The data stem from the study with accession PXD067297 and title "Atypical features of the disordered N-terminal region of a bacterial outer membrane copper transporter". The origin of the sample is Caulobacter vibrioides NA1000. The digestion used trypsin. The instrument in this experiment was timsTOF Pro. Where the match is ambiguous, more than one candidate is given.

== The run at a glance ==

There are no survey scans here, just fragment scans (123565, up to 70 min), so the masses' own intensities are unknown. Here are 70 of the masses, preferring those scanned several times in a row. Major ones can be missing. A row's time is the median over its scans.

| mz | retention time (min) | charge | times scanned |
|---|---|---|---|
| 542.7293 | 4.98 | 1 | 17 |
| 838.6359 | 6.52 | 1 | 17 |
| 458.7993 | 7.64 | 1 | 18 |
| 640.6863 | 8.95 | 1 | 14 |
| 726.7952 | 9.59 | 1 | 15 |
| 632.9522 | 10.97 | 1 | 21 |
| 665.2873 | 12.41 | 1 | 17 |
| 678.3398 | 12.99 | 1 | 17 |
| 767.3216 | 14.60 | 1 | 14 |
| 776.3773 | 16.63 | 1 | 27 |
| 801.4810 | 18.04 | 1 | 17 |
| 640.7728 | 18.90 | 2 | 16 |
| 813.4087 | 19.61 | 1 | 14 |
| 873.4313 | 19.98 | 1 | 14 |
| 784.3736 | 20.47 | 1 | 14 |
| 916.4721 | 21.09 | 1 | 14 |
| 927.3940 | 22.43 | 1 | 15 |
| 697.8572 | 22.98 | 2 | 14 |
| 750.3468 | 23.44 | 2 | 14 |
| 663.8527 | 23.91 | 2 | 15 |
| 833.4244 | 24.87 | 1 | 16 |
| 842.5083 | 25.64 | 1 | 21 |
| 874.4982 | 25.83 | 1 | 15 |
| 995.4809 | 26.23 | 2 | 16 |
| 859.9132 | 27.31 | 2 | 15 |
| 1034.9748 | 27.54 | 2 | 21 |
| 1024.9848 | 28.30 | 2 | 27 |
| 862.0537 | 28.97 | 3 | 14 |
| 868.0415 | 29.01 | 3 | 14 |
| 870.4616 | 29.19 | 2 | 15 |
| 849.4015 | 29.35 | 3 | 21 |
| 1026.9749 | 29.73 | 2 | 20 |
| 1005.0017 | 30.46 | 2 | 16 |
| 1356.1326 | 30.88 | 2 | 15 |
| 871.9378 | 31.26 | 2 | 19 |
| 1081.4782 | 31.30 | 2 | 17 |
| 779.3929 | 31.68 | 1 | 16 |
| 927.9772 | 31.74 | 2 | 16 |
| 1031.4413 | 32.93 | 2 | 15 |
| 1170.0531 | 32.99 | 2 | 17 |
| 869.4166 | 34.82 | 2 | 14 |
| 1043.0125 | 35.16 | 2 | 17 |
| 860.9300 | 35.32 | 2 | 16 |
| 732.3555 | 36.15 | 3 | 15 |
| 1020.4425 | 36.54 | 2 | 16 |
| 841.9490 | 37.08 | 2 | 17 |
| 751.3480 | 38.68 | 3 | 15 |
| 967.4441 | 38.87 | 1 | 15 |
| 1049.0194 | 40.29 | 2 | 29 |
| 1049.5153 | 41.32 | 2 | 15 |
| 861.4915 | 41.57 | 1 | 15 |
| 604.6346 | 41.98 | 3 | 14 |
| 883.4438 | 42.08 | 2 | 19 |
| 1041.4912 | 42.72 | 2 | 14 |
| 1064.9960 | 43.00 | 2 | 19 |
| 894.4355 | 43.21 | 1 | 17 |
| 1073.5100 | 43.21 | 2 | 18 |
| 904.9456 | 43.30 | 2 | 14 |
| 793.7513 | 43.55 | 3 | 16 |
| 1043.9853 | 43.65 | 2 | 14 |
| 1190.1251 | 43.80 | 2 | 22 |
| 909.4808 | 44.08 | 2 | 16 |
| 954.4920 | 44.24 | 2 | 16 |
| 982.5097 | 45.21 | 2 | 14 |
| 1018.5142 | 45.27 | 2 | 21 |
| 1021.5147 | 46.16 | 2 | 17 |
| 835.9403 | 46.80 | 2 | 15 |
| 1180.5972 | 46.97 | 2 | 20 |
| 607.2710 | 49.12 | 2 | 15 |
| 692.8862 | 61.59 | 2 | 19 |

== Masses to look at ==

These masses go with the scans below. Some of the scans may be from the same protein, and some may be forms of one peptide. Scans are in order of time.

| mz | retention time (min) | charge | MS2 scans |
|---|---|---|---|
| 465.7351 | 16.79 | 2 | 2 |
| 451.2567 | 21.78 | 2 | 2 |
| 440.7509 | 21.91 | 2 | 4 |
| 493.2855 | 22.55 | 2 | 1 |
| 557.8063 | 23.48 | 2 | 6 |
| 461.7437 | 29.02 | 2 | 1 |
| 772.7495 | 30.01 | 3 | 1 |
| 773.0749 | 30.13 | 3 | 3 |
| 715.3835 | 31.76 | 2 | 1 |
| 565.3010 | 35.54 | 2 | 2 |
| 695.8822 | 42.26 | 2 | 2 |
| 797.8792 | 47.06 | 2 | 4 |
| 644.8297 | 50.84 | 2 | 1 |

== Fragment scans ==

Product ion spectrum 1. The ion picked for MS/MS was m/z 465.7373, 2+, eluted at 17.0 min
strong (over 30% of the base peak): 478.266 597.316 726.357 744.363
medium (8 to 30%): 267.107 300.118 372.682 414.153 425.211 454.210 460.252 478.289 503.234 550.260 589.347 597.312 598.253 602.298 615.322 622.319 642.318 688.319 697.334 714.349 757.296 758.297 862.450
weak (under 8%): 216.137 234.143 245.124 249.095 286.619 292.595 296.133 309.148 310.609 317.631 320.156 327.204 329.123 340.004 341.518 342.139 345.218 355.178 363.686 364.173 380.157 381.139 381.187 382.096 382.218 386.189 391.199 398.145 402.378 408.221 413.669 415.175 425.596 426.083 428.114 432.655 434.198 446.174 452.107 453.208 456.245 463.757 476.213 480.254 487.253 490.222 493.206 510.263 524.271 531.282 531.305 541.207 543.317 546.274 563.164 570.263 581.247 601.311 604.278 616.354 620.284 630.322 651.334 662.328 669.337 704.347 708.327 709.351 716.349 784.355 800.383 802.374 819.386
Marked peaks: {"234.143": "y2", "478.266": "y4", "615.322": "y5", "744.363": "y6", "372.682": "y6 2+", "453.208": "b4", "550.260": "b5", "697.334": "b6", "784.355": "b7", "216.137": "y2-H2O", "460.252": "y4-H2O", "597.316": "y5-H2O", "726.357": "y6-H2O", "363.686": "y6-H2O 2+", "364.173": "y6-NH3 2+", "425.211": "a4", "669.337": "a6"}
Ranked matches: {"SVEHPFSK": 0.99}
Protein: Dihydroxy-acid dehydratase (ilvD, B8H367)

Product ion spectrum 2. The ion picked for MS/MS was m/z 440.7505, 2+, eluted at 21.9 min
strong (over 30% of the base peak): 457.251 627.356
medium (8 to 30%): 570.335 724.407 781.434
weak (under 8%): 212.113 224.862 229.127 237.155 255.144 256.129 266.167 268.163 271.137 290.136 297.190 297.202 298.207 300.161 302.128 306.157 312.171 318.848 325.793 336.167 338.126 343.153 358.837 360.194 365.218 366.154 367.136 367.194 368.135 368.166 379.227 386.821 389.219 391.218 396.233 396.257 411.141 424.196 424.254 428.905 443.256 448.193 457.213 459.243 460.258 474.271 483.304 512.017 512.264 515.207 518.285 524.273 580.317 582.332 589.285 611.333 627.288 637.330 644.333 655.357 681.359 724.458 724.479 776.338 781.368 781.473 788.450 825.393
Marked peaks: {"360.194": "y3", "457.251": "y4", "229.127": "y4 2+", "570.335": "y5", "627.356": "y6", "724.407": "y7", "781.434": "y8", "391.218": "y8 2+", "424.254": "b5", "396.257": "a5", "268.163": "int PGL", "365.218": "int PGLP"}
Ranked matches: {"VGPGLPNAR": 0.99}
Protein: Phosphate-binding protein (CCNA_01583, A0A0H3C9T4)

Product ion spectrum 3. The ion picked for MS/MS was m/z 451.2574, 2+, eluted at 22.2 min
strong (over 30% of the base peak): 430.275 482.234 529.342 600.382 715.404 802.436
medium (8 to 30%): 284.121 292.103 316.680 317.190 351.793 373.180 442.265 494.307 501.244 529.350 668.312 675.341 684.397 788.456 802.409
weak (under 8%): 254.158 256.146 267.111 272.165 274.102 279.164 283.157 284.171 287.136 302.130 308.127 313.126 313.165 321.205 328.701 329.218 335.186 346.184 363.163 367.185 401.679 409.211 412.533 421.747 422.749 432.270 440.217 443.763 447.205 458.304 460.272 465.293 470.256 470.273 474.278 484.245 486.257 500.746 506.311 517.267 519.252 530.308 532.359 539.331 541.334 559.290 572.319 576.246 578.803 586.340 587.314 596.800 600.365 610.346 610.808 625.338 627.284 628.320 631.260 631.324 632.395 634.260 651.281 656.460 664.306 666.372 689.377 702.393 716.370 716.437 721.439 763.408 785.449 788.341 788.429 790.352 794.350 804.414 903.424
Marked peaks: {"317.190": "y3", "430.275": "y4", "529.342": "y5", "600.382": "y6", "715.404": "y7", "802.436": "y8", "302.130": "b3", "284.121": "b3-H2O", "274.102": "int SDA"}
Ranked matches: {"VSDAVLAAR": 0.99}
Protein: Dihydroxy-acid dehydratase (ilvD, B8H367)

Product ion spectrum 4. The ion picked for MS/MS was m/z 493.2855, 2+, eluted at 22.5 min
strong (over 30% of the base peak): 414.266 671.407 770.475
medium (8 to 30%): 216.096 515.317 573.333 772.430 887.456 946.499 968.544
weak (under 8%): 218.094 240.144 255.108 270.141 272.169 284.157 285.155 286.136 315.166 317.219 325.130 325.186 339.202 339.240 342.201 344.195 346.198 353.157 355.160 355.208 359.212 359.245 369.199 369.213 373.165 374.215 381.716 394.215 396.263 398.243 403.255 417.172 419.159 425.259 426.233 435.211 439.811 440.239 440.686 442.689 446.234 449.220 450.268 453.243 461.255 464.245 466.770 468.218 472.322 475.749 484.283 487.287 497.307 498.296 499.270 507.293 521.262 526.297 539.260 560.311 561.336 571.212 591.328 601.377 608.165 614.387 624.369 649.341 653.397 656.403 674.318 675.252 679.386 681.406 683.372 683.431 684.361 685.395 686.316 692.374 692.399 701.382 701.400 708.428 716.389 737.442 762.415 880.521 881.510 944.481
Marked peaks: {"317.219": "y3", "414.266": "y4", "515.317": "y5", "614.387": "y6", "671.407": "y7", "770.475": "y8", "216.096": "b2", "315.166": "b3", "497.307": "y5-H2O", "498.296": "y5-NH3", "653.397": "y7-H2O", "880.521": "y9-H2O", "881.510": "y9-NH3", "355.160": "b4-NH3", "453.243": "b5-H2O", "484.283": "precursor-H2O 2+", "285.155": "int QVG", "369.213": "int TPGL"}
Ranked matches: {"SQVGVTPGLK": 0.99}
Protein: Phosphate-binding protein (CCNA_01583, A0A0H3C9T4)

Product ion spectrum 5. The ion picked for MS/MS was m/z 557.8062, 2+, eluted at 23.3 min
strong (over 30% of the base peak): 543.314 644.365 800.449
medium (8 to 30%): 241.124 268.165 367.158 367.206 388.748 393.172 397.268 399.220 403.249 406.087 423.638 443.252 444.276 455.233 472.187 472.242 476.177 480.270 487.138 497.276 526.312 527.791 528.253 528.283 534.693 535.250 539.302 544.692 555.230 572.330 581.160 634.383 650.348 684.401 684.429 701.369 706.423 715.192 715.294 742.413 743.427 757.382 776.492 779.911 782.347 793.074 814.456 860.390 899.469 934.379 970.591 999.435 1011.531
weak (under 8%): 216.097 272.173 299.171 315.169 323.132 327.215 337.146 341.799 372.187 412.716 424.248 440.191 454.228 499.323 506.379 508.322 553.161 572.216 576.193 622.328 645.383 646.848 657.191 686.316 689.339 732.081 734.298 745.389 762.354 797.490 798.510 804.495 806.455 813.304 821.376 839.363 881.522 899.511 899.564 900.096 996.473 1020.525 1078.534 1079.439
Relative to scan 4, this peptide measures about 129.04 Da heavier. The peaks in common include scan 4's b2 and b3. Shifted by that mass: that scan's y4 to 543.314 (y5 here), y5 to 644.365 (y6 here), y6 to 743.427 (y7 here), y7 to 800.449 (y8 here), y8 to 899.511 (y9 here).
Marked peaks: {"543.314": "y5", "644.365": "y6", "743.427": "y7", "800.449": "y8", "899.511": "y9", "216.097": "b2", "315.169": "b3", "372.187": "b4", "454.228": "b5-NH3", "268.165": "int PGL"}
Ranked matches: {"SQVGVTPGLKE": 0.99}
Protein: Phosphate-binding protein (CCNA_01583, A0A0H3C9T4)

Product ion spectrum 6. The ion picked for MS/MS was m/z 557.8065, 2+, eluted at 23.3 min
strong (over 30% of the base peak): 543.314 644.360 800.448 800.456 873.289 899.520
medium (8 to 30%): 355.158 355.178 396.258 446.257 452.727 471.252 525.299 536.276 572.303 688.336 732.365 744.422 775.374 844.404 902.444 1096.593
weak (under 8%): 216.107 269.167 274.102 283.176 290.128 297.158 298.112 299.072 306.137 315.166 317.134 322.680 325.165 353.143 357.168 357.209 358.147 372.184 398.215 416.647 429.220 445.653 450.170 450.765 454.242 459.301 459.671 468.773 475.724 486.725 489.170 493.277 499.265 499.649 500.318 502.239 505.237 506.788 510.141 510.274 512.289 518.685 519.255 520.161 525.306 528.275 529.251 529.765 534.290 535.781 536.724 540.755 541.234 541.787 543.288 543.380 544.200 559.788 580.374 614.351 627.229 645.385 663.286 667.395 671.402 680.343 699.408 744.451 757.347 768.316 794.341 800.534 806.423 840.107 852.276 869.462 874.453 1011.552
Same precursor as scan 5 and at about the same time. Recurring here: scan 5's b3, b4, y5, y6, y8 and y9.
Marked peaks: {"446.257": "y4", "543.314": "y5", "644.360": "y6", "322.680": "y6 2+", "800.448": "y8", "899.520": "y9", "315.166": "b3", "372.184": "b4", "471.252": "b5", "572.303": "b6", "525.306": "y5-H2O", "297.158": "b3-H2O", "355.158": "b4-NH3", "396.258": "int PGLK"}
Ranked matches: {"SQVGVTPGLKE": 0.99}
Protein: Phosphate-binding protein (CCNA_01583, A0A0H3C9T4)

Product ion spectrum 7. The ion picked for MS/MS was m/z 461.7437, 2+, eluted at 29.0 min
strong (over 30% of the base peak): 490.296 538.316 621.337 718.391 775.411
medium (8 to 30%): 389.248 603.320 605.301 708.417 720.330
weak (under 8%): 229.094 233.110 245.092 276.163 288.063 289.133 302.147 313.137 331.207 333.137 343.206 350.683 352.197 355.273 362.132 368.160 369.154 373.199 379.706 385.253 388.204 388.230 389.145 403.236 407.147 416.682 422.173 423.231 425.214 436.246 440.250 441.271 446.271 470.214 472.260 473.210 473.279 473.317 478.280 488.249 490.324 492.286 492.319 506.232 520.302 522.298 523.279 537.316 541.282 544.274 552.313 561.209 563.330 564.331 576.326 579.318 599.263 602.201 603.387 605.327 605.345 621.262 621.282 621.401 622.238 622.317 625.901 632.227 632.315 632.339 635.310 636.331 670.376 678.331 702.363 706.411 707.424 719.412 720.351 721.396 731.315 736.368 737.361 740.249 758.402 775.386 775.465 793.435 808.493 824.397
Marked peaks: {"276.163": "y2", "389.248": "y3", "490.296": "y4", "621.337": "y5", "718.391": "y6", "775.411": "y7", "388.204": "y7 2+", "302.147": "b3", "473.279": "y4-NH3", "603.320": "y5-H2O", "544.274": "int PMTIT"}
Ranked matches: {"FGPMTITR": 0.99}
Protein: Two-component response regulator (CCNA_02783, A0A0H3CD37)

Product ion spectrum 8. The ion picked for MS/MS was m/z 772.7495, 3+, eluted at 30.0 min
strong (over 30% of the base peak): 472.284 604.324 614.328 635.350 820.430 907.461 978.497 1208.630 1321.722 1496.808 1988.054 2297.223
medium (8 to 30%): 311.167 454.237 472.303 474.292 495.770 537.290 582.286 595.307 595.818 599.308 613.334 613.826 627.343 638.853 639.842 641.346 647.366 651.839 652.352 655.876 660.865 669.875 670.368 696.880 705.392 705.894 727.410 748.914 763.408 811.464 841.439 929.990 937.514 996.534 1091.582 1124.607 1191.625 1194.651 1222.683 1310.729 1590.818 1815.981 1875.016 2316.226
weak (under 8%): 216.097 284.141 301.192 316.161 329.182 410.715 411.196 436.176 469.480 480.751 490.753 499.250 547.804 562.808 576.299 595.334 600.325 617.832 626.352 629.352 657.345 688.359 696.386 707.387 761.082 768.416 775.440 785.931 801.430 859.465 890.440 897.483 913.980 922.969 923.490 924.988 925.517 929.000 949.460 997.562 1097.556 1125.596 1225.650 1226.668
Marked peaks: {"472.284": "y4", "635.350": "y5", "763.408": "y6", "820.430": "y7", "410.715": "y7 2+", "907.461": "y8", "454.237": "y8 2+", "978.497": "y9", "1091.582": "y10", "859.465": "y16 2+", "937.514": "y18 2+", "1988.054": "y19", "216.097": "b3", "329.182": "b4", "599.308": "b7", "727.410": "b8", "925.517": "b10", "996.534": "b11", "1124.607": "b12", "562.808": "b12 2+", "1225.650": "b13", "613.334": "b13 2+", "669.875": "b14 2+", "705.392": "b15 2+", "1496.808": "b16", "748.914": "b16 2+", "841.439": "b18 2+", "922.969": "b19 2+", "890.440": "y8-NH3", "480.751": "y9-H2O 2+", "537.290": "y10-H2O 2+", "651.839": "y12-H2O 2+", "929.000": "y18-NH3 2+", "311.167": "b4-H2O", "582.286": "b7-NH3", "1208.630": "b13-NH3", "604.324": "b13-H2O 2+", "1321.722": "b14-NH3", "660.865": "b14-H2O 2+", "696.386": "b15-H2O 2+", "696.880": "b15-NH3 2+", "768.416": "b17-H2O 2+", "913.980": "b19-H2O 2+", "2316.226": "precursor", "499.250": "int PTAQT", "705.894": "b15 2+ isotope"}
Ranked matches: {"GASINGVKPTAQTIASGQYPLSR": 0.99}
Protein: Phosphate-binding protein (CCNA_01583, A0A0H3C9T4)

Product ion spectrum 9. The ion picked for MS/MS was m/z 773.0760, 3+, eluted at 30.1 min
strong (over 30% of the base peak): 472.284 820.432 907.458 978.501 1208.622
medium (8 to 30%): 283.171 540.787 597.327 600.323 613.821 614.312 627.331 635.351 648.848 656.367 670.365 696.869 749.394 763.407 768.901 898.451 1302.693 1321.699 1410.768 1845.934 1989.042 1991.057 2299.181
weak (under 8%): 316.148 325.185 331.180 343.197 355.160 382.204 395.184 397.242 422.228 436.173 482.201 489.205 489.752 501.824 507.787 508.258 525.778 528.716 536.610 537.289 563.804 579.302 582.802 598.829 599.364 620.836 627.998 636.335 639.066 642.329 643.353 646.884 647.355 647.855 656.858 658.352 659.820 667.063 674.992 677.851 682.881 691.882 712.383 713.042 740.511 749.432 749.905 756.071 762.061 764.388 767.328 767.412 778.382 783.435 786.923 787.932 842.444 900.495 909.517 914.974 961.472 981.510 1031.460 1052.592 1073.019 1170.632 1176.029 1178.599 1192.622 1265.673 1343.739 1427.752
Relative to scan 8, this peptide measures about 0.98 Da heavier. Recurring here: scan 8's y4, y5, y6, y7, y8 and y9. Moved by the same mass, divided by the ion's charge: that scan's b13 2+ to 613.821, b14 2+ to 670.365, b16 2+ to 749.394, y19 to 1989.042.
Marked peaks: {"472.284": "y4", "635.351": "y5", "763.407": "y6", "382.204": "y6 2+", "820.432": "y7", "907.458": "y8", "978.501": "y9", "489.752": "y9 2+", "1192.622": "y11", "1989.042": "y19", "613.821": "b13 2+", "670.365": "b14 2+", "1410.768": "b15", "749.394": "b16 2+", "1845.934": "b19", "961.472": "y9-NH3", "537.289": "y10-H2O 2+", "1302.693": "y12-H2O", "900.495": "y17-NH3 2+", "1208.622": "b13-H2O", "1321.699": "b14-H2O", "696.869": "b15-H2O 2+", "768.901": "b17-H2O 2+", "914.974": "b19-NH3 2+", "767.412": "precursor-NH3 3+", "316.148": "int SIN[Deamidated]", "325.185": "int QTI-H2O", "343.197": "int QTI"}
Ranked matches: {"GASIN[Deamidated]GVKPTAQTIASGQYPLSR": 0.80, "GASINGVKPTAQ[Deamidated]TIASGQYPLSR": 0.05}
Protein: Phosphate-binding protein (CCNA_01583, A0A0H3C9T4)

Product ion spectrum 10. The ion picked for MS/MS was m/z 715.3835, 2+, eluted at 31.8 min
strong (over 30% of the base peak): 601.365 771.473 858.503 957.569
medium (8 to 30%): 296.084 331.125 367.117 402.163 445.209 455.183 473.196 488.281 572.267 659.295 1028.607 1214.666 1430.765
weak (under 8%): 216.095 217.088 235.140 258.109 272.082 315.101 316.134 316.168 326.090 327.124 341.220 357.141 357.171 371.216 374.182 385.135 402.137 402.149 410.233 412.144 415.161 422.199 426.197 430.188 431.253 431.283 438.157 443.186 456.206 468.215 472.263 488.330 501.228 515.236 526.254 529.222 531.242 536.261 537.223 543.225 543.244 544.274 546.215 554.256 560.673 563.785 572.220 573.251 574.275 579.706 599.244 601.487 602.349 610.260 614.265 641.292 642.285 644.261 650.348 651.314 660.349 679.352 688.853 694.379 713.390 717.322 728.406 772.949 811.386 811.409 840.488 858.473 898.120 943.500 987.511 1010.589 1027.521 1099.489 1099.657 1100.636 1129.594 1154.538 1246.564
Marked peaks: {"431.253": "y4", "488.281": "y5", "601.365": "y6", "771.473": "y8", "858.503": "y9", "957.569": "y10", "1028.607": "y11", "1099.657": "y12", "1214.666": "y13", "216.095": "b2", "331.125": "b3", "402.163": "b4", "473.196": "b5", "572.267": "b6", "659.295": "b7", "840.488": "y9-H2O", "1010.589": "y11-H2O", "385.135": "b4-NH3", "455.183": "b5-H2O", "554.256": "b6-H2O", "641.292": "b7-H2O", "642.285": "b7-NH3", "811.386": "b9-H2O", "544.274": "a6", "258.109": "int DAA", "341.220": "int GILG"}
Ranked matches: {"SQDAAVSGILGGQVK": 0.99}
Protein: Dihydroxy-acid dehydratase (ilvD, B8H367)

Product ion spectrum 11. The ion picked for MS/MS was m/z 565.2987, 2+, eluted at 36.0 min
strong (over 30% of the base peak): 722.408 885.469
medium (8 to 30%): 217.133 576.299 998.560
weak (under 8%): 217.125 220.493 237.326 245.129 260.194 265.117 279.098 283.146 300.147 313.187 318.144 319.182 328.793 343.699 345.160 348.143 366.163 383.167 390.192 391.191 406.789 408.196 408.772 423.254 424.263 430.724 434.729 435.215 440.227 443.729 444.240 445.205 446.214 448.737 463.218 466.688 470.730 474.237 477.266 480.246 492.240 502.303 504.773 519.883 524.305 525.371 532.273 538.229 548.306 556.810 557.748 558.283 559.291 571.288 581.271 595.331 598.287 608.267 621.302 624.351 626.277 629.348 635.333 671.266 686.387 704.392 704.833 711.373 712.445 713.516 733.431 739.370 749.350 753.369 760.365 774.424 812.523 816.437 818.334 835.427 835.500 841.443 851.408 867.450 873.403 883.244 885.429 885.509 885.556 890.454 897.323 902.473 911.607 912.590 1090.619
Marked peaks: {"260.194": "y2", "423.254": "y3", "524.305": "y4", "313.187": "y5 2+", "722.408": "y6", "885.469": "y7", "998.560": "y8", "245.129": "b2", "408.196": "b3", "704.392": "y6-H2O", "867.450": "y7-H2O", "434.729": "y7-NH3 2+", "390.192": "b3-H2O", "217.133": "a2", "265.117": "int TY", "366.163": "int TTY", "463.218": "int YPTT", "576.299": "int PTTYL"}
Ranked matches: {"MLYPTTYLK": 0.99}
Protein: Dihydroxy-acid dehydratase (ilvD, B8H367)

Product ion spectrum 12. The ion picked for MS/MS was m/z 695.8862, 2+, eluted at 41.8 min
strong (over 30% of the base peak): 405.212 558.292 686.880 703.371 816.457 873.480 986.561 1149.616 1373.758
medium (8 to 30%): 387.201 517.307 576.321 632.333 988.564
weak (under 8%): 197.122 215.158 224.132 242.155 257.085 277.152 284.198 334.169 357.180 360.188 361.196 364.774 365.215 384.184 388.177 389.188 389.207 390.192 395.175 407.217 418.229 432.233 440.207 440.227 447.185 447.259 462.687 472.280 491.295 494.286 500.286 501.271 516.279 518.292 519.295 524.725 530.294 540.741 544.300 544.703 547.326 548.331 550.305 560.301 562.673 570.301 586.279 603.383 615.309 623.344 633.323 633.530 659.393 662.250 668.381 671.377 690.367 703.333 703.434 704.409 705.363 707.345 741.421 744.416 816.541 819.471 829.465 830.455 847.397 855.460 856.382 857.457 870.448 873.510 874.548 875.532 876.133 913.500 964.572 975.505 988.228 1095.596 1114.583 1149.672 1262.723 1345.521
Marked peaks: {"517.307": "y4", "632.333": "y5", "703.371": "y6", "816.457": "y7", "873.480": "y8", "986.561": "y9", "1149.616": "y10", "1262.723": "y11", "405.212": "b3", "518.292": "b4", "615.309": "y5-NH3", "855.460": "y8-H2O", "623.344": "y11-NH3 2+", "387.201": "b3-H2O", "500.286": "b4-H2O", "501.271": "b4-NH3", "558.292": "b5-NH3", "671.377": "b6-NH3", "741.421": "b7-H2O", "686.880": "precursor-H2O 2+", "277.152": "int LY", "284.198": "int LGL", "447.259": "int LYLG"}
Ranked matches: {"QLYLGLADQTLR": 0.99}
Protein: Phosphate-binding protein (CCNA_01583, A0A0H3C9T4)

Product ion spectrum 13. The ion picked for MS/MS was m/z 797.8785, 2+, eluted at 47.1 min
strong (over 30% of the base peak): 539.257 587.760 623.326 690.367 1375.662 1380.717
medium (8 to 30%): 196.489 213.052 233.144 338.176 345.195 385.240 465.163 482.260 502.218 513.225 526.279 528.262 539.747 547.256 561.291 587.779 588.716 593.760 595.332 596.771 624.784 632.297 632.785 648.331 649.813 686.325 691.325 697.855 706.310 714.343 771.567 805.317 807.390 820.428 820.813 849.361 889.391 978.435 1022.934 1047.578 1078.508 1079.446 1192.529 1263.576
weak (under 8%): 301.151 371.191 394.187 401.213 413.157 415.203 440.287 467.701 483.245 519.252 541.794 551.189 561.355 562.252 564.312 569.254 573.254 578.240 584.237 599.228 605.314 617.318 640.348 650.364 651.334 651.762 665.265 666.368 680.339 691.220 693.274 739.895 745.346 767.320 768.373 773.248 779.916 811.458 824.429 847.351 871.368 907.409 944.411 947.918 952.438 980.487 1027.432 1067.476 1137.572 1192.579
Marked peaks: {"617.318": "y6", "1067.476": "y10", "528.262": "b5", "691.325": "b6", "907.409": "b8", "978.435": "b9", "1192.529": "b11", "1263.576": "b12", "889.391": "b8-H2O"}
Ranked matches: {"IADLDYDTAVDALAE": 0.75}
Protein: Two-component response regulator (CCNA_02783, A0A0H3CD37), if the peptide is right

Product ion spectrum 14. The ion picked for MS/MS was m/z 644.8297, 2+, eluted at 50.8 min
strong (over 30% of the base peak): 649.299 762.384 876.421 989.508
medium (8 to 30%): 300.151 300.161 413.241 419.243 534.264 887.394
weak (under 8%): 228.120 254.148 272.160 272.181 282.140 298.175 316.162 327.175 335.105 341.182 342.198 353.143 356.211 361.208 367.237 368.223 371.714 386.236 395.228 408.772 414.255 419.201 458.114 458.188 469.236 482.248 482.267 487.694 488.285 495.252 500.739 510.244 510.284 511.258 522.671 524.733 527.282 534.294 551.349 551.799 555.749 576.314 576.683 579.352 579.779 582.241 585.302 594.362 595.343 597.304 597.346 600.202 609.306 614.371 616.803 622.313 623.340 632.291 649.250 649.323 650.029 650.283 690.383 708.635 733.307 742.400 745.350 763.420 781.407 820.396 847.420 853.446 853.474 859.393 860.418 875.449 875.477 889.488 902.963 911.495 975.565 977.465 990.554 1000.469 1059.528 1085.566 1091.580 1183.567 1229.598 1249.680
Marked peaks: {"419.243": "y3", "534.264": "y4", "649.299": "y5", "762.384": "y6", "876.421": "y7", "989.508": "y8", "495.252": "y8 2+", "551.799": "y9 2+", "609.306": "y10 2+", "300.151": "b3", "413.241": "b4", "527.282": "b5", "745.350": "y6-NH3", "859.393": "y7-NH3", "1085.566": "y9-NH3", "282.140": "b3-H2O", "395.228": "b4-H2O", "623.340": "b6-NH3", "272.160": "a3", "458.188": "int NLDD"}
Ranked matches: {"ADIINLDDMLR": 0.99}
Protein: Two-component response regulator (CCNA_02783, A0A0H3CD37)

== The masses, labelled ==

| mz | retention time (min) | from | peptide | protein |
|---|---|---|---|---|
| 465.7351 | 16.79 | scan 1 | SVEHPFSK | ilvD |
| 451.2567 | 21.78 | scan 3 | VSDAVLAAR | ilvD |
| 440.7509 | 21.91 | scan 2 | VGPGLPNAR | Phosphate-binding protein (A0A0H3C9T4) |
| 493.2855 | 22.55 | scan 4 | SQVGVTPGLK | Phosphate-binding protein (A0A0H3C9T4) |
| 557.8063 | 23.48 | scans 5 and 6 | SQVGVTPGLKE | Phosphate-binding protein (A0A0H3C9T4) |
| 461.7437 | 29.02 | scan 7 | FGPMTITR | Two-component response regulator (A0A0H3CD37) |
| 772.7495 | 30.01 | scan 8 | GASINGVKPTAQTIASGQYPLSR | Phosphate-binding protein (A0A0H3C9T4) |
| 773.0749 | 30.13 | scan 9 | GASIN[Deamidated]GVKPTAQTIASGQYPLSR (site uncertain) | Phosphate-binding protein (A0A0H3C9T4) |
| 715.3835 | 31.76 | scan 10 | SQDAAVSGILGGQVK | ilvD |
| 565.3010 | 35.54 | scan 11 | MLYPTTYLK | ilvD |
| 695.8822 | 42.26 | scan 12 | QLYLGLADQTLR | Phosphate-binding protein (A0A0H3C9T4) |
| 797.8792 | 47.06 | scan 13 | IADLDYDTAVDALAE (uncertain) | Two-component response regulator (A0A0H3CD37), if the peptide is right |
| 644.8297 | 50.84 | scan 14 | ADIINLDDMLR | Two-component response regulator (A0A0H3CD37) |

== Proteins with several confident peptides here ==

- Scans 1, 3, 10 and 11: 4 peptides of Dihydroxy-acid dehydratase (ilvD, B8H367). These scans cover residues 411-418, 457-471, 492-500 and 560-568 of its 617 residues.
- Scans 2, 4, 5, 6, 8, 9 and 12: 5 peptides of Phosphate-binding protein (CCNA_01583, A0A0H3C9T4). These scans cover residues 130-141, 156-164, 257-279 and 288-298 of its 346 residues.
- Scans 7 and 14: 2 peptides of Two-component response regulator (CCNA_02783, A0A0H3CD37). These scans cover residues 53-63 and 396-403 of its 508 residues. Scan 13 may belong here too.